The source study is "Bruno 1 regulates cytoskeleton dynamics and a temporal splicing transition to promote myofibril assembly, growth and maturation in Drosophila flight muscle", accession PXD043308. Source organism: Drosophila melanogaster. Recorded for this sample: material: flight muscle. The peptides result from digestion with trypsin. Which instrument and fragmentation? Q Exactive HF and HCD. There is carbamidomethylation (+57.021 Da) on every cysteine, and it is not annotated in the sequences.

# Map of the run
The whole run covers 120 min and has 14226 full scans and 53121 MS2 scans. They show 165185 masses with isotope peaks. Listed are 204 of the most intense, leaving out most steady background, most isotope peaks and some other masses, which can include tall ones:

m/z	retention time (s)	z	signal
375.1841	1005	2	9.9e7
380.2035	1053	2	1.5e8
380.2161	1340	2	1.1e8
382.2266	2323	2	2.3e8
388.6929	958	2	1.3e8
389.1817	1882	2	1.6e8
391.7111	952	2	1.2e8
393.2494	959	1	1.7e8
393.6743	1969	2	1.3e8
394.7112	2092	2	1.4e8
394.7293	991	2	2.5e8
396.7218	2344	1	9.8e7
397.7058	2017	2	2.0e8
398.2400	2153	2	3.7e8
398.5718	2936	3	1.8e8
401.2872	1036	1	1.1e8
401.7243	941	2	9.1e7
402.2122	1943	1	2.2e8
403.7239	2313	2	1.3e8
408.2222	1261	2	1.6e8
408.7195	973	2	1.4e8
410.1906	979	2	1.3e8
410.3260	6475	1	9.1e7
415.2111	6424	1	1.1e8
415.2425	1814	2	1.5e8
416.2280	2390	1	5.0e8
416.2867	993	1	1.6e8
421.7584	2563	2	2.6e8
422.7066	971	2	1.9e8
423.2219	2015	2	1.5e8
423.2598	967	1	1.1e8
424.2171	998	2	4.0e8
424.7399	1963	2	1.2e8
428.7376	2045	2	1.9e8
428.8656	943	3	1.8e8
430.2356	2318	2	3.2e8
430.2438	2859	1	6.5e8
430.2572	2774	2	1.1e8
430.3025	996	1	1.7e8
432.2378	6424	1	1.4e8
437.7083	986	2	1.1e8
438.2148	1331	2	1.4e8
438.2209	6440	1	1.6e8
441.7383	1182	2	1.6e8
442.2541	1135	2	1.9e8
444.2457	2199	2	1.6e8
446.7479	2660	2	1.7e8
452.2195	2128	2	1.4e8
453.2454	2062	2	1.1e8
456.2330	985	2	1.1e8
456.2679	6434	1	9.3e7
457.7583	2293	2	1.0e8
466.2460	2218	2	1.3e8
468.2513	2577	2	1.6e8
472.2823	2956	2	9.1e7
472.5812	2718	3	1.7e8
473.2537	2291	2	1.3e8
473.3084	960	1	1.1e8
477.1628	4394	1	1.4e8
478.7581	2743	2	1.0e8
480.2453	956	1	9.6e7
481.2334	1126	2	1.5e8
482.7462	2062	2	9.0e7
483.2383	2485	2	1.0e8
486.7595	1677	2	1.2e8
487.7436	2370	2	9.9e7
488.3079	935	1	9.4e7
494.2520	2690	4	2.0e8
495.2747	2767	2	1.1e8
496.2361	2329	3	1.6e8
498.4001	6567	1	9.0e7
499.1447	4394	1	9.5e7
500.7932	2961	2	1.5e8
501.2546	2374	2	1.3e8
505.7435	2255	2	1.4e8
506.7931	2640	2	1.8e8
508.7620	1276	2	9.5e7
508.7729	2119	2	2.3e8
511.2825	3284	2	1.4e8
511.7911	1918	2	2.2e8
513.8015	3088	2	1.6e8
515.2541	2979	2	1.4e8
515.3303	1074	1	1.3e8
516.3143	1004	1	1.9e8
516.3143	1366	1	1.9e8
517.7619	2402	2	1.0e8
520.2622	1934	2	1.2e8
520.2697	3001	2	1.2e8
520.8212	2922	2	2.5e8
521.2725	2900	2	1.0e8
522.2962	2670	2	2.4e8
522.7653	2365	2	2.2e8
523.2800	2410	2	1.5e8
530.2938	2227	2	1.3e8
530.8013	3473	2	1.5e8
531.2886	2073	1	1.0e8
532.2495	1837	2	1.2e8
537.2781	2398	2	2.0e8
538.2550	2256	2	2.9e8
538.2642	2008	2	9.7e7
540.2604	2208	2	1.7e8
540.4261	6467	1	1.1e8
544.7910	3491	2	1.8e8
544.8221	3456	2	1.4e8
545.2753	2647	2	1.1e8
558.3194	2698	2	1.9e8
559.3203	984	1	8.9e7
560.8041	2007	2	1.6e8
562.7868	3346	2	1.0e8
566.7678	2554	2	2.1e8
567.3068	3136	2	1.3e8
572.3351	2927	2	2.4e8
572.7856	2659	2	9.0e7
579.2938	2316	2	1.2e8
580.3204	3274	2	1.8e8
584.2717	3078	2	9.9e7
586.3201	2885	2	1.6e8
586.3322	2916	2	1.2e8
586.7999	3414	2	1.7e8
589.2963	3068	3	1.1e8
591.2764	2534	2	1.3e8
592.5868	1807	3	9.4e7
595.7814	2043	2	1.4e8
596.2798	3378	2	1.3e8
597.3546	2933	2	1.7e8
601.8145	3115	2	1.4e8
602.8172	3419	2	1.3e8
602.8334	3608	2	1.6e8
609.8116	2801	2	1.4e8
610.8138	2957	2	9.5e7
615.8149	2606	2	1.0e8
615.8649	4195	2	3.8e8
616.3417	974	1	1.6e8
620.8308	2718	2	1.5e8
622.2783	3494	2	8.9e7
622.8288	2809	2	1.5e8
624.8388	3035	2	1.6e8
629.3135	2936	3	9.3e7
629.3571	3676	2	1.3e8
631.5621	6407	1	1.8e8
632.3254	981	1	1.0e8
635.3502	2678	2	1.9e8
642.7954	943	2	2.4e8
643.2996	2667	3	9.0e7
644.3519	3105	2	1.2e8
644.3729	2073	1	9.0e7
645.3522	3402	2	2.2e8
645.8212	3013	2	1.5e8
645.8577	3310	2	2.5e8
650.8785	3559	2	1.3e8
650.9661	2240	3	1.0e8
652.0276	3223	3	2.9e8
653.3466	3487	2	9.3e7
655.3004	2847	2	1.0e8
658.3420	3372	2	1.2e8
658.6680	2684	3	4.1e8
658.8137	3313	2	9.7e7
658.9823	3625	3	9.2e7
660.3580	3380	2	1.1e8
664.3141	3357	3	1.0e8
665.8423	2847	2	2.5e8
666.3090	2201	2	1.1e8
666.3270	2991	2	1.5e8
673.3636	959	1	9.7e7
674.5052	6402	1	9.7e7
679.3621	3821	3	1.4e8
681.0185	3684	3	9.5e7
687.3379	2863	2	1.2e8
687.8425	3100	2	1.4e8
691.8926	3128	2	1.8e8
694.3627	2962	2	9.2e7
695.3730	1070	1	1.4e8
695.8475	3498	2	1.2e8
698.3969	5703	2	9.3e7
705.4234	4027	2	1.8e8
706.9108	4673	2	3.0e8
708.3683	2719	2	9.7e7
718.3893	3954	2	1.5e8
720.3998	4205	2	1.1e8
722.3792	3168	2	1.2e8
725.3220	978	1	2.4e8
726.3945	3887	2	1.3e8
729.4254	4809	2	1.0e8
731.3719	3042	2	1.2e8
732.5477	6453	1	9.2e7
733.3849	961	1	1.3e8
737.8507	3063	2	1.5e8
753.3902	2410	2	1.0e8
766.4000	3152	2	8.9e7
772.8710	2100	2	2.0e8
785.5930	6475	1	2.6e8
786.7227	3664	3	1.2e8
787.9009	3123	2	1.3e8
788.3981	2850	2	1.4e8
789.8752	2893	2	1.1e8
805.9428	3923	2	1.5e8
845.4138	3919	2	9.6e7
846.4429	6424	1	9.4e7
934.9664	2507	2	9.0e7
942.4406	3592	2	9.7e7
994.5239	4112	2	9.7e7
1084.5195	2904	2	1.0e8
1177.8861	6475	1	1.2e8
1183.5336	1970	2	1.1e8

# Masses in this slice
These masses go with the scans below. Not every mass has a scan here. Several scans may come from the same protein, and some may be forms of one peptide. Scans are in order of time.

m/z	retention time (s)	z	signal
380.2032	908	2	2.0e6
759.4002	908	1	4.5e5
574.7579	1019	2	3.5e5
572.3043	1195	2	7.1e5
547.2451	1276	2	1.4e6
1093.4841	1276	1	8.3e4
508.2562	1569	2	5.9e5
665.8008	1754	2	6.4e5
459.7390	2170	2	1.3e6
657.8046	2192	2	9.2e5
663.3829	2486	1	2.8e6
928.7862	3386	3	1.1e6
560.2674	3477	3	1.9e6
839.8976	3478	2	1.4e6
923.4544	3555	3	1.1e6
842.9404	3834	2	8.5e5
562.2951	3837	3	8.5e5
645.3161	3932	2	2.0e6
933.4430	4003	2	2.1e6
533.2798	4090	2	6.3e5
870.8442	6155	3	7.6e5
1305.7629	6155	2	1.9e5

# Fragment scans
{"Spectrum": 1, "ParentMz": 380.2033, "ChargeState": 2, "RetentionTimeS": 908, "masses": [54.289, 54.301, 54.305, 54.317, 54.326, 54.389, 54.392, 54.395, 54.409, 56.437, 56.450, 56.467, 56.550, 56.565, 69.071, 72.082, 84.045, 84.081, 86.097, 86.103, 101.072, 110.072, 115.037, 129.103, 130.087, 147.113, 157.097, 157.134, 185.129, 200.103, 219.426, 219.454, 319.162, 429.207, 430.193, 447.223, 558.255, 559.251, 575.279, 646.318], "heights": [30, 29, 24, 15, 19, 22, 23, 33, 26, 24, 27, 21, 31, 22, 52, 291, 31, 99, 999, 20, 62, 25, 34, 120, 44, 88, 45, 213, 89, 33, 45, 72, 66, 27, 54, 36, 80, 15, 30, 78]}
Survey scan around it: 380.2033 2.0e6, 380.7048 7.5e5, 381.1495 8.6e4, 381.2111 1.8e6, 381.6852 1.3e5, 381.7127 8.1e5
Putative IDs: {"IAQQGDK": "confident, 99%"}
Protein: Bifunctional glutamate/proline--tRNA ligase (GluProRS, P28668)
Ion assignments: immonium Q-NH3 = 84.045, immonium K-NH3 = 84.081, immonium L/I = 86.097, immonium Q = 101.072, y1-H2O = 129.103, y1-NH3 = 130.087, y1 = 147.113, a2 = 157.134, b2 = 185.129, internal AQ = 200.103, y3 = 319.162, y4-H2O = 429.207, y4-NH3 = 430.193, y4 = 447.223, y5-NH3 = 558.255, y5 = 575.279, y6 = 646.318

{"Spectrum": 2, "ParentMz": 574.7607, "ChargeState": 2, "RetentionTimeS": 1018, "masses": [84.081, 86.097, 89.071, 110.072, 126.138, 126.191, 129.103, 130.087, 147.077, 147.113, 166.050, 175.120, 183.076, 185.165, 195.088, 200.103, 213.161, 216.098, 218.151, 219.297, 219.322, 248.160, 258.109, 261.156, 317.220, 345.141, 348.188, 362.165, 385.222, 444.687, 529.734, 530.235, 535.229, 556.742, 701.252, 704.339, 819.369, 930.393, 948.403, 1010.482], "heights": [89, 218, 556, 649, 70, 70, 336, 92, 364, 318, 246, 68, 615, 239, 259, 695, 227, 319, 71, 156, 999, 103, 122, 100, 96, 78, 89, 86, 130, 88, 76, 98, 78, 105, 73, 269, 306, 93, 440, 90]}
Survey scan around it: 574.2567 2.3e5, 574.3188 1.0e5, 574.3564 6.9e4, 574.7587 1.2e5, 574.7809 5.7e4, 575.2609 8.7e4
Putative IDs: {"AQEDMTSHTK selected as M+1": "confident, 99%"}
Protein: Bifunctional glutamate/proline--tRNA ligase (GluProRS, P28668)
Ion assignments: immonium K-NH3 = 84.081, immonium H = 110.072, y1-H2O = 129.103, y1-NH3 = 130.087, y1 = 147.113, b2-NH3 = 183.076, b2 = 200.103, y2 = 248.160, internal QE = 258.109, y3 = 385.222, y9-H2O++ = 529.734, y9-H2O++ iso1 = 530.235, y6 = 704.339, y7 = 819.369, y8-H2O = 930.393, y8 = 948.403

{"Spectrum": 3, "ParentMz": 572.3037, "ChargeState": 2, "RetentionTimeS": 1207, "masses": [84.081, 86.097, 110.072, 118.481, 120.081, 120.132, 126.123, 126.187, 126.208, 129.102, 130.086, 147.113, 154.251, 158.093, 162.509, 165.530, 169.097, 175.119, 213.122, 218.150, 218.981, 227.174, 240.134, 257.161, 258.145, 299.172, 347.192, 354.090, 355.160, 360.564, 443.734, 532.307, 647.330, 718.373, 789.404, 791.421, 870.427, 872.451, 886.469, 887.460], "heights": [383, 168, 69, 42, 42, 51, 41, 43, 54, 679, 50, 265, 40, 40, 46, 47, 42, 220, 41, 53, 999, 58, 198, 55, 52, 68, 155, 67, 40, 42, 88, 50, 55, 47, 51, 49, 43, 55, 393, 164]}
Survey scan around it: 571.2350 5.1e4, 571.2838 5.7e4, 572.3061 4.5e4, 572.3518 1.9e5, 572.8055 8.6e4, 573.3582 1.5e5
Putative IDs: {"KEPAADASGAVK": "confident, 99%"}
Protein: Bifunctional glutamate/proline--tRNA ligase (GluProRS, P28668)
Ion assignments: immonium K-NH3 = 84.081, y1-H2O = 129.102, y1-NH3 = 130.086, y1 = 147.113, b2-H2O = 240.134, b2 = 258.145, internal PAAD = 355.160, y10++ = 443.734, y6 = 532.307, y7 = 647.330, y8 = 718.373, y9 = 789.404, y10 = 886.469

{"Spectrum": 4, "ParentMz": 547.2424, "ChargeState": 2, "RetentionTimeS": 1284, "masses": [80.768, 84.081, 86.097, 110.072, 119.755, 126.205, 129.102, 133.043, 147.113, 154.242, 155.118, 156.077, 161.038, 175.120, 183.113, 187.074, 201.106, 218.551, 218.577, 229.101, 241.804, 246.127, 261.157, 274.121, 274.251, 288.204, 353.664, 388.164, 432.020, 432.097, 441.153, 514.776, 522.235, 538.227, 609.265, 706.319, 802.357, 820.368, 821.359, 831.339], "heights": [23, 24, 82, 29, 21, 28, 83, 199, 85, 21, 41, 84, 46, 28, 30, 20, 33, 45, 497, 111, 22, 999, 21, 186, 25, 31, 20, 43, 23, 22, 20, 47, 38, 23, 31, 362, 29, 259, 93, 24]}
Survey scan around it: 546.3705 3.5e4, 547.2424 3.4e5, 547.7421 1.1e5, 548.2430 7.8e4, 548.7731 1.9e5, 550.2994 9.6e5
Putative IDs: {"CINPSCTNK": "confident, 99%"}
Protein: Bifunctional glutamate/proline--tRNA ligase (GluProRS, P28668)
Ion assignments: immonium K-NH3 = 84.081, immonium L/I = 86.097, y1-H2O = 129.102, a1 = 133.043, y1 = 147.113, a2 = 246.127, y2 = 261.157, b2 = 274.121, y6++ = 353.664, b3 = 388.164, y4 = 522.235, precursor-H2O++ = 538.227, y5 = 609.265, y6 = 706.319, y7-H2O = 802.357, y7 = 820.368

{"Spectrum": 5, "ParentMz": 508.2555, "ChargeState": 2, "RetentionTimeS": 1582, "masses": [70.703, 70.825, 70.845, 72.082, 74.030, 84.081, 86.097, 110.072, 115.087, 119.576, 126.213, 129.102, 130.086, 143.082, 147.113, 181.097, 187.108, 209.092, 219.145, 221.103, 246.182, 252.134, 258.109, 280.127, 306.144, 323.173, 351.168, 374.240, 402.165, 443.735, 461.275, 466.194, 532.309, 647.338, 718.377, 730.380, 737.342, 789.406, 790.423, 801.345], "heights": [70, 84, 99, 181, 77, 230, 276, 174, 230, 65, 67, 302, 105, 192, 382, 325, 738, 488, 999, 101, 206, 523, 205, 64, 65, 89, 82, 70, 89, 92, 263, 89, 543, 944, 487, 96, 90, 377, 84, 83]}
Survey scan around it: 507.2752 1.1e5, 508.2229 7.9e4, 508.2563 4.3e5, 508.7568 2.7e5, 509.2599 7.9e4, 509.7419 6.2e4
Relative to scan 3, this peptide measures about 128.10 Da lighter. Shared peaks include that scan's y1, y6, y7, y8, y9 and y10++.
Putative IDs: {"EPAADASGAVK": "confident, 99%"}
Protein: Bifunctional glutamate/proline--tRNA ligase (GluProRS, P28668)
Ion assignments: immonium V = 72.082, immonium K-NH3 = 84.081, internal AA-CO = 115.087, y1-H2O = 129.102, y1-NH3 = 130.086, internal AA = 143.082, y1 = 147.113, b2-H2O = 209.092, y2 = 246.182, internal AAD = 258.109, b3-H2O = 280.127, b4-H2O = 351.168, y4 = 374.240, y10++ = 443.735, y5 = 461.275, b5-H2O = 466.194, y6 = 532.309, y7 = 647.338, y8 = 718.377, y9 = 789.406

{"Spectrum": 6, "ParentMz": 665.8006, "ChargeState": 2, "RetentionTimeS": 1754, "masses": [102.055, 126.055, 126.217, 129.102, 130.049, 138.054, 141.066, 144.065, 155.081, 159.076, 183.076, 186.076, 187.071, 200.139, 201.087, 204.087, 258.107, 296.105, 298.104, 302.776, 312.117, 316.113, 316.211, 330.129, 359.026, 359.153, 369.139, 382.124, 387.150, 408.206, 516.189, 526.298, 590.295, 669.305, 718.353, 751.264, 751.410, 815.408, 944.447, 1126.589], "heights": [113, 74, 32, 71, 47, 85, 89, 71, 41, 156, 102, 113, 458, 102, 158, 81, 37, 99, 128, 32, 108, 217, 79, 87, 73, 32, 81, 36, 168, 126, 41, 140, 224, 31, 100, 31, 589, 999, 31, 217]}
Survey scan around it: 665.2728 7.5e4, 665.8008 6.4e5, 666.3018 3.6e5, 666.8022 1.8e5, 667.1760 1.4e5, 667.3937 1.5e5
Putative IDs: {"GEEAEPGAPAM(+15.99)GAK": "fairly confident, 90%"}
Protein: Bifunctional glutamate/proline--tRNA ligase (GluProRS, P28668)
Ion assignments: immonium E = 102.055, y1-H2O = 129.102, internal PG = 155.081, a2 = 159.076, internal EA-H2O = 183.076, b2 = 187.071, y2-H2O = 200.139, internal EA = 201.087, b3-H2O = 298.104, internal EEA-H2O = 312.117, b3 = 316.113, internal EEA = 330.129, a4 = 359.153, b4-H2O = 369.139, b4 = 387.150, y9++ = 408.206, b5 = 516.189, y6-CH4SO = 526.298, y6 = 590.295, y8 = 718.353, y9-CH4SO = 751.410, y9 = 815.408, y10 = 944.447

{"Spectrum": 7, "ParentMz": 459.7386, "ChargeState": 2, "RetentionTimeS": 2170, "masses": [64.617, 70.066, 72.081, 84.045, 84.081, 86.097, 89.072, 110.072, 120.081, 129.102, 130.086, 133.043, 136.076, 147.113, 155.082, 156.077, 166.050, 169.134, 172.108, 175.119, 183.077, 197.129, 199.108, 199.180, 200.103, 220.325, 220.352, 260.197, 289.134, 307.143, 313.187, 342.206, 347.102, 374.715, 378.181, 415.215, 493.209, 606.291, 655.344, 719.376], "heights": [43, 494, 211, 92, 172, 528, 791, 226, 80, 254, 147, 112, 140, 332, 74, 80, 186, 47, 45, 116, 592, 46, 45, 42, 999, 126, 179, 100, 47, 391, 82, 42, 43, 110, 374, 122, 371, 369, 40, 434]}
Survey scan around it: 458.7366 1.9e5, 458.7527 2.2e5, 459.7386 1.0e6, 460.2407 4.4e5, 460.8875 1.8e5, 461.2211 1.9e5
Putative IDs: {"AQLLDACK": "confident, 99%"}
Protein: Bifunctional glutamate/proline--tRNA ligase (GluProRS, P28668)
Ion assignments: immonium Q-NH3 = 84.045, immonium K-NH3 = 84.081, immonium L/I = 86.097, y1-H2O = 129.102, y1-NH3 = 130.086, immonium C(cam) = 133.043, y1 = 147.113, a2 = 172.108, b2-NH3 = 183.077, b2 = 200.103, y2-H2O = 289.134, y2 = 307.143, b3 = 313.187, internal DAC = 347.102, y3 = 378.181, y7-H2O++ = 415.215, y4 = 493.209, y5 = 606.291, y6 = 719.376

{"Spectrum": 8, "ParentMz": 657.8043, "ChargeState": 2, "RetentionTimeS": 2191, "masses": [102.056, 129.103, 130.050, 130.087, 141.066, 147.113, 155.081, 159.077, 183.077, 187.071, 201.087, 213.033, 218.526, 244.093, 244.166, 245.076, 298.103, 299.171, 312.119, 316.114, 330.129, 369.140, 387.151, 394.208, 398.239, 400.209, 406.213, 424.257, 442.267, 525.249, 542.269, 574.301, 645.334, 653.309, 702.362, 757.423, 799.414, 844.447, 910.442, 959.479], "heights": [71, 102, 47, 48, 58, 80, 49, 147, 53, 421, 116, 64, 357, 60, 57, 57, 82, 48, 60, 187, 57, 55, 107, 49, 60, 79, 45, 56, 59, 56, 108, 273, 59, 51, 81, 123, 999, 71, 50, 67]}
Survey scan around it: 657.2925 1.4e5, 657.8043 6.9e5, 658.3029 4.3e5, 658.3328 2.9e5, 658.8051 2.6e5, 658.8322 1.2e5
Against scan 6, this peptide measures about 15.99 Da lighter. Recurring here: that scan's b2, b3 and b4. Moved by the same mass, divided by the ion's charge: that scan's y6 to 574.301, y8 to 702.362, y9 to 799.414, y9++ to 400.209.
Putative IDs: {"GEEAEPGAPAMGAK": "confident, 99%"}
Protein: Bifunctional glutamate/proline--tRNA ligase (GluProRS, P28668)
Ion assignments: immonium E = 102.056, y1-H2O = 129.103, y1-NH3 = 130.087, y1 = 147.113, internal PG = 155.081, a2 = 159.077, internal EA-H2O = 183.077, b2 = 187.071, internal EA = 201.087, b3-H2O = 298.103, internal EEA-H2O = 312.119, b3 = 316.114, internal EEA = 330.129, b4-H2O = 369.140, b4 = 387.151, internal PGAPA = 394.208, y9++ = 400.209, y4 = 406.213, internal PGAPAM = 525.249, y6 = 574.301, y7 = 645.334, y8 = 702.362, y9 = 799.414, y10-H2O = 910.442

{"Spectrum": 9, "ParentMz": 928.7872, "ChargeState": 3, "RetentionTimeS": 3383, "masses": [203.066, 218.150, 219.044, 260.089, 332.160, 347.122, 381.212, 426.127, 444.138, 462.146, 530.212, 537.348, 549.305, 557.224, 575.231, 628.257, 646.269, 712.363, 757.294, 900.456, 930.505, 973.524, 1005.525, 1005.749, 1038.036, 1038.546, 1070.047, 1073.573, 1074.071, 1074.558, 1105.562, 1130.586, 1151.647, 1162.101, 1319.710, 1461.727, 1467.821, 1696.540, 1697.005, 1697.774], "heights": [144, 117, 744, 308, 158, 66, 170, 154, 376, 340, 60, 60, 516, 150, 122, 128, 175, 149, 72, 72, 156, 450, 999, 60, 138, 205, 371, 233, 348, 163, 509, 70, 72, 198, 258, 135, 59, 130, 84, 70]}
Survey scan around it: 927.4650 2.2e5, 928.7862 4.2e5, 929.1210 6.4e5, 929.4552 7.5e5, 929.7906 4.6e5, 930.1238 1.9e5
Putative IDs: {"SGDSDLAEPIAVRPTSETVM(+15.99)YPAYAK": "fairly confident, 90%"}
Protein: Bifunctional glutamate/proline--tRNA ligase (GluProRS, P28668)
Ion assignments: internal DS = 203.066, y2 = 218.150, b3 = 260.089, internal YPA = 332.160, b4 = 347.122, y3 = 381.212, b5-H2O = 444.138, b5 = 462.146, internal PIAVR = 537.348, y5 = 549.305, b6-H2O = 557.224, b6 = 575.231, b7-H2O = 628.257, b7 = 646.269, y6 = 712.363, b8-H2O = 757.294, y16++ = 900.456, y18-CH4SO++ = 973.524, y18++ = 1005.525, y19++ = 1070.047, y20++ = 1105.562, y21++ = 1162.101

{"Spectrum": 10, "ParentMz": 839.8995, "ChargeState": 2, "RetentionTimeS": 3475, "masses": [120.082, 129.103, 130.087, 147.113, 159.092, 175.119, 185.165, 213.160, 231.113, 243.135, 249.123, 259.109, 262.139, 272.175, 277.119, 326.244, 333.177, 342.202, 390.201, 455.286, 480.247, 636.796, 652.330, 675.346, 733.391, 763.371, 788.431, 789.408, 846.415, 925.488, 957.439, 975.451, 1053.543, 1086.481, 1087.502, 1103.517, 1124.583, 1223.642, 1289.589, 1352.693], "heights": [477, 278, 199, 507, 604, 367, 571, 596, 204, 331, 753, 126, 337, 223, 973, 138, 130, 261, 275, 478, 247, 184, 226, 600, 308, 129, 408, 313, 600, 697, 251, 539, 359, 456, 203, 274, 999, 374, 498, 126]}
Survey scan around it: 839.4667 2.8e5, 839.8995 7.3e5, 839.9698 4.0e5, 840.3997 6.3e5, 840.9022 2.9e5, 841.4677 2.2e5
Putative IDs: {"EFLWQEGHTAFADK": "confident, 99%"}
Protein: Bifunctional glutamate/proline--tRNA ligase (GluProRS, P28668)
Ion assignments: immonium F = 120.082, y1-H2O = 129.103, y1-NH3 = 130.087, y1 = 147.113, immonium W = 159.092, a2 = 249.123, b2-H2O = 259.109, y2 = 262.139, b2 = 277.119, y3 = 333.177, b3 = 390.201, y4 = 480.247, y6 = 652.330, y8 = 846.415, y9-H2O = 957.439, y9 = 975.451, y10-NH3 = 1086.481, y10 = 1103.517, y11 = 1289.589

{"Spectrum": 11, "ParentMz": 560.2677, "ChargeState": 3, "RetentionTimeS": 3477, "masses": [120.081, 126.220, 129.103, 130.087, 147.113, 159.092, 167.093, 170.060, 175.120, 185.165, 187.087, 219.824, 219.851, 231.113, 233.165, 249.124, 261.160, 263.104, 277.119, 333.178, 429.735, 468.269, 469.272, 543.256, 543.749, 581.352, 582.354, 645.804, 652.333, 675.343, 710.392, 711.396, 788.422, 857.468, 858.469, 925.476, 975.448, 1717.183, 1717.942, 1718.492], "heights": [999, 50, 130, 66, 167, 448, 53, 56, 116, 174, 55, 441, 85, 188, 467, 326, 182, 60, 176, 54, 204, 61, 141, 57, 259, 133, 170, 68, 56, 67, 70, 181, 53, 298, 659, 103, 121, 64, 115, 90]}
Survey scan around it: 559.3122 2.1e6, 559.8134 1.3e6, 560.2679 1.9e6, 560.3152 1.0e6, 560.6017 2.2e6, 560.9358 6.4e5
Same neutral mass as scan 10, in a different charge state and at about the same time. The peaks in common include scan 10's b2, y1, y3, y6 and y9.
Putative IDs: {"EFLWQEGHTAFADK": "fairly confident, 90%"}
Protein: Bifunctional glutamate/proline--tRNA ligase (GluProRS, P28668)
Ion assignments: immonium F = 120.081, y1-H2O = 129.103, y1-NH3 = 130.087, y1 = 147.113, immonium W = 159.092, y3++ = 167.093, a2 = 249.124, b2 = 277.119, y3 = 333.178, y10-H2O++ = 543.256, y10-NH3++ = 543.749, y6 = 652.333, y9 = 975.448

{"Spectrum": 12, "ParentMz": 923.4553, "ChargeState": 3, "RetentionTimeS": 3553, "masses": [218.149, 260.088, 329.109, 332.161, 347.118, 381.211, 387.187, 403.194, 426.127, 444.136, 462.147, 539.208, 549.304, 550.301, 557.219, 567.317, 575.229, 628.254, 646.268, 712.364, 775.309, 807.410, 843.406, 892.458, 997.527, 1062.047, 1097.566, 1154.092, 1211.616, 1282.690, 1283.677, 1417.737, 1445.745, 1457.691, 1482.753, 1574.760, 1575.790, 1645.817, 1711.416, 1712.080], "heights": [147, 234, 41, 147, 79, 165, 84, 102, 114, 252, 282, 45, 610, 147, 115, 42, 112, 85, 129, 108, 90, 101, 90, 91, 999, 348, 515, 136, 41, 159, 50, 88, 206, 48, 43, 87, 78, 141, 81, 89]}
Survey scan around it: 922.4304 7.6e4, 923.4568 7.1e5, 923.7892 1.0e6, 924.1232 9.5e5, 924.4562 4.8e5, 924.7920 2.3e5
Relative to scan 9, this peptide measures about 16.00 Da lighter. Recurring here: that scan's b4, b5, b6, b7, y2, y3, y5 and y6. Shifted by that mass, divided by the ion's charge: scan 9's y16++ to 892.458, y18++ to 997.527, y19++ to 1062.047, y20++ to 1097.566, y21++ to 1154.092.
Putative IDs: {"SGDSDLAEPIAVRPTSETVMYPAYAK": "confident, 99%"}
Protein: Bifunctional glutamate/proline--tRNA ligase (GluProRS, P28668)
Ion assignments: y2 = 218.149, b3 = 260.088, b4-H2O = 329.109, internal TVM = 332.161, b4 = 347.118, y3 = 381.211, internal SDLA = 387.187, internal PAYA = 403.194, b5-H2O = 444.136, b5 = 462.147, y5 = 549.304, b6-H2O = 557.219, b6 = 575.229, b7-H2O = 628.254, b7 = 646.268, y6 = 712.364, b8 = 775.309, y14++ = 807.410, y7 = 843.406, y16++ = 892.458, y18++ = 997.527, y19++ = 1062.047, y20++ = 1097.566, y21++ = 1154.092, y22++ = 1211.616, y13 = 1457.691

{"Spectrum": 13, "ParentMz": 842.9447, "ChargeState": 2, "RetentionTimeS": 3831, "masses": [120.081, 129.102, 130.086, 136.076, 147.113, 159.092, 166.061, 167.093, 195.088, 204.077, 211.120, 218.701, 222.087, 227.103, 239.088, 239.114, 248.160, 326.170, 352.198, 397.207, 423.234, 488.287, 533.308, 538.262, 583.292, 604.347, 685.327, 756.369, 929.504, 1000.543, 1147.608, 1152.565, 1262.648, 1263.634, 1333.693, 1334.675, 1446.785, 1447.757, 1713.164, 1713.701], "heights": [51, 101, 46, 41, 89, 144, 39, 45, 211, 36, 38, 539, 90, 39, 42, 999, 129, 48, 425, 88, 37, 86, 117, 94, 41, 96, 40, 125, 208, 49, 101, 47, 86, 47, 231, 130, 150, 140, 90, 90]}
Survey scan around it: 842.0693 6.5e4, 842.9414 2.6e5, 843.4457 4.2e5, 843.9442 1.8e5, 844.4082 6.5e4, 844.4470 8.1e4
Putative IDs: {"THIADFAPEVAWVTK": "fairly confident, 90%"}
Protein: Bifunctional glutamate/proline--tRNA ligase (GluProRS, P28668)
Ion assignments: immonium F = 120.081, y1-H2O = 129.102, y1-NH3 = 130.086, y1 = 147.113, immonium W = 159.092, a2 = 211.120, internal PE = 227.103, b2 = 239.114, y2 = 248.160, internal PEV = 326.170, b3 = 352.198, internal APEV = 397.207, b4 = 423.234, y4 = 533.308, b5 = 538.262, y5 = 604.347, b6 = 685.327, b7 = 756.369, y8 = 929.504, y9 = 1000.543, y10 = 1147.608, b11 = 1152.565, y11 = 1262.648, y12 = 1333.693, y13 = 1446.785

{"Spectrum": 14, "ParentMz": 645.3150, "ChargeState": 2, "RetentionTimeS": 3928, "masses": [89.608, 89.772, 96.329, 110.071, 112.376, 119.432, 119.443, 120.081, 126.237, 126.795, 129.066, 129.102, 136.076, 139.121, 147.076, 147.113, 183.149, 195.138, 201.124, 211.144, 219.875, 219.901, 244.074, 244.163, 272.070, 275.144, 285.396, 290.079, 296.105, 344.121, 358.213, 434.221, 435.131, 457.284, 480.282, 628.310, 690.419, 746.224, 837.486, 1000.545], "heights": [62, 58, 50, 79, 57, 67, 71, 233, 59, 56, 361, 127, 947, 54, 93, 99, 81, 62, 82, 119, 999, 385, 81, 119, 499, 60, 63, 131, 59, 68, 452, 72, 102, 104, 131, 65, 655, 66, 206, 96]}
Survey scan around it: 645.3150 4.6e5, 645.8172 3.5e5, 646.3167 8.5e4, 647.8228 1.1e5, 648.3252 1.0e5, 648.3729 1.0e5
Putative IDs: {"ECYFPIFVSK": "confident, 99%"}
Protein: Bifunctional glutamate/proline--tRNA ligase (GluProRS, P28668)
Ion assignments: immonium F = 120.081, y1-H2O = 129.102, immonium Y = 136.076, y1 = 147.113, internal PI-CO = 183.149, internal PI = 211.144, b2-H2O = 272.070, b2 = 290.079, internal FPI = 358.213, b3-H2O = 435.131, internal PIFV = 457.284, y4 = 480.282, y6 = 690.419, y7 = 837.486, y8 = 1000.545

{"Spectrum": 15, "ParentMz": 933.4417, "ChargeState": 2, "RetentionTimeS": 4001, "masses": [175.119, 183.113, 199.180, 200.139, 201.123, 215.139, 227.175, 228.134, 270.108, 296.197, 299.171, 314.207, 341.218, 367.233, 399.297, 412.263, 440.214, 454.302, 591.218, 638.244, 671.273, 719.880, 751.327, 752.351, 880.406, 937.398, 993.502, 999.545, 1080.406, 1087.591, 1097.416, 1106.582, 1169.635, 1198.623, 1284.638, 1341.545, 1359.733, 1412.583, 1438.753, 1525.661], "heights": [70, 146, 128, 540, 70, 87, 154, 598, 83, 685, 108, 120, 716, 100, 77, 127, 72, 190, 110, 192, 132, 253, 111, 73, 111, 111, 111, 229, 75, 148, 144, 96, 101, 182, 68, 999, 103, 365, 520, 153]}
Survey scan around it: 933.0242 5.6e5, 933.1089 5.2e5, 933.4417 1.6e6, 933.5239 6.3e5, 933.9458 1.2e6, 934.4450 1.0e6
Putative IDs: {"NILLAPFCGEISCEDK": "confident, 99%"}
Protein: Bifunctional glutamate/proline--tRNA ligase (GluProRS, P28668)
Ion assignments: internal IS-H2O = 183.113, internal IL-CO = 199.180, a2 = 200.139, internal IS = 201.123, internal IL = 227.175, b2 = 228.134, b3 = 341.218, b4 = 454.302, internal PFCGE = 591.218, y5 = 638.244, y11++ = 671.273, y6 = 751.327, y8 = 937.398, y9-NH3 = 1080.406, y9 = 1097.416, y11 = 1341.545, y12 = 1412.583, y13 = 1525.661

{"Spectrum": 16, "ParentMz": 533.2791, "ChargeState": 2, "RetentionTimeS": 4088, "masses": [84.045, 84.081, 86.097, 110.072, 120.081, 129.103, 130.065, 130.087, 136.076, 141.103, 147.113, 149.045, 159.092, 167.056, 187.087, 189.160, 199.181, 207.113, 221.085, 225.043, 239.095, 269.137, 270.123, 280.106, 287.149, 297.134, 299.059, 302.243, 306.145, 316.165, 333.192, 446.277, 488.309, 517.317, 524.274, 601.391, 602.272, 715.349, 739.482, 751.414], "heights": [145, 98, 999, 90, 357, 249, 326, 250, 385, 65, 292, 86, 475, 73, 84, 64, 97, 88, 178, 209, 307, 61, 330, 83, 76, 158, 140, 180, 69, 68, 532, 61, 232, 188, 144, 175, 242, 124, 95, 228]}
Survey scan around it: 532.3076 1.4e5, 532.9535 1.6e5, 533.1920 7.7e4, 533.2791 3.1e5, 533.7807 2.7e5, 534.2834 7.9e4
Putative IDs: {"QWSFAIWK": "confident, 99%"}
Protein: Bifunctional glutamate/proline--tRNA ligase (GluProRS, P28668)
Ion assignments: immonium Q-NH3 = 84.045, immonium K-NH3 = 84.081, immonium L/I = 86.097, immonium F = 120.081, y1-H2O = 129.103, y1-NH3 = 130.087, y1 = 147.113, immonium W = 159.092, a2 = 287.149, b2-H2O = 297.134, internal SFA = 306.145, y2-NH3 = 316.165, y2 = 333.192, y3 = 446.277, y4 = 517.317, precursor-H2O++ = 524.274, b5-H2O = 602.272, b6-H2O = 715.349, y6 = 751.414

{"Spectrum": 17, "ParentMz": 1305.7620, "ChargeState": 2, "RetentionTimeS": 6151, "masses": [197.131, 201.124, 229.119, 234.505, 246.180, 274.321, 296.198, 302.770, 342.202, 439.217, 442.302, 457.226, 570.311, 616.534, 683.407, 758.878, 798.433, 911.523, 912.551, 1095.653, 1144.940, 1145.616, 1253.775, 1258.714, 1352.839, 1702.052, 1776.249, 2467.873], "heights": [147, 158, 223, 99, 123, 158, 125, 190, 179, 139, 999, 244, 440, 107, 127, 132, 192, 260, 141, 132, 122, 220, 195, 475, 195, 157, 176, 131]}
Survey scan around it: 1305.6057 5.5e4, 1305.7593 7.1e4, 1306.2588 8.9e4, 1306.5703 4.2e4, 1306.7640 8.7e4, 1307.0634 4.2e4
Putative IDs: {"EVLDILDLYALVYTHLLAIPVVK": "confident, 99%"}
Protein: Bifunctional glutamate/proline--tRNA ligase (GluProRS, P28668)
Ion assignments: internal PV = 197.131, a2 = 201.124, b2 = 229.119, y2 = 246.180, internal PVV = 296.198, b3 = 342.202, b4-H2O = 439.217, y4 = 442.302, b4 = 457.226, b5 = 570.311, b6 = 683.407, b7 = 798.433, b8 = 911.523, b10 = 1145.616, y11 = 1253.775, b11 = 1258.714, y12 = 1352.839

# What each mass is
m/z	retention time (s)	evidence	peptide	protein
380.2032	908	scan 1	IAQQGDK	GluProRS
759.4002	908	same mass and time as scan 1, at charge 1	IAQQGDK	GluProRS
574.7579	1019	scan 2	AQEDMTSHTK selected as M+1	GluProRS
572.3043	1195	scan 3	KEPAADASGAVK	GluProRS
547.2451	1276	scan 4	CINPSCTNK	GluProRS
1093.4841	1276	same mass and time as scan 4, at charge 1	CINPSCTNK	GluProRS
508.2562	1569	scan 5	EPAADASGAVK	GluProRS
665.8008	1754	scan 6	GEEAEPGAPAM(+15.99)GAK	GluProRS
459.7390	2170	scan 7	AQLLDACK	GluProRS
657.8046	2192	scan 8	GEEAEPGAPAMGAK	GluProRS
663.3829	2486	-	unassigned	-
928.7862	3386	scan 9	SGDSDLAEPIAVRPTSETVM(+15.99)YPAYAK	GluProRS
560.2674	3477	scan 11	EFLWQEGHTAFADK	GluProRS
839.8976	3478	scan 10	EFLWQEGHTAFADK	GluProRS
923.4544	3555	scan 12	SGDSDLAEPIAVRPTSETVMYPAYAK	GluProRS
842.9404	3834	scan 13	THIADFAPEVAWVTK	GluProRS
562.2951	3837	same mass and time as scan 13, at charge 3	THIADFAPEVAWVTK	GluProRS
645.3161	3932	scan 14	ECYFPIFVSK	GluProRS
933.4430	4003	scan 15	NILLAPFCGEISCEDK	GluProRS
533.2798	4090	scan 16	QWSFAIWK	GluProRS
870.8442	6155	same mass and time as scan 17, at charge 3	EVLDILDLYALVYTHLLAIPVVK	GluProRS
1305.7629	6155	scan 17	EVLDILDLYALVYTHLLAIPVVK	GluProRS

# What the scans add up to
- Scans 1, 2, 3, 4, 5, 6, 7, 8, 9, 10, 11, 12, 13, 14, 15, 16 and 17: 14 peptides of Bifunctional glutamate/proline--tRNA ligase (GluProRS, P28668). These scans cover residues 977-983, 1199-1210, 1252-1259, 1276-1285, 1293-1333, 1367-1380, 1386-1408, 1521-1528, 1616-1625, 1641-1656, 1664-1677 and 1695-1703 of its 1714 residues.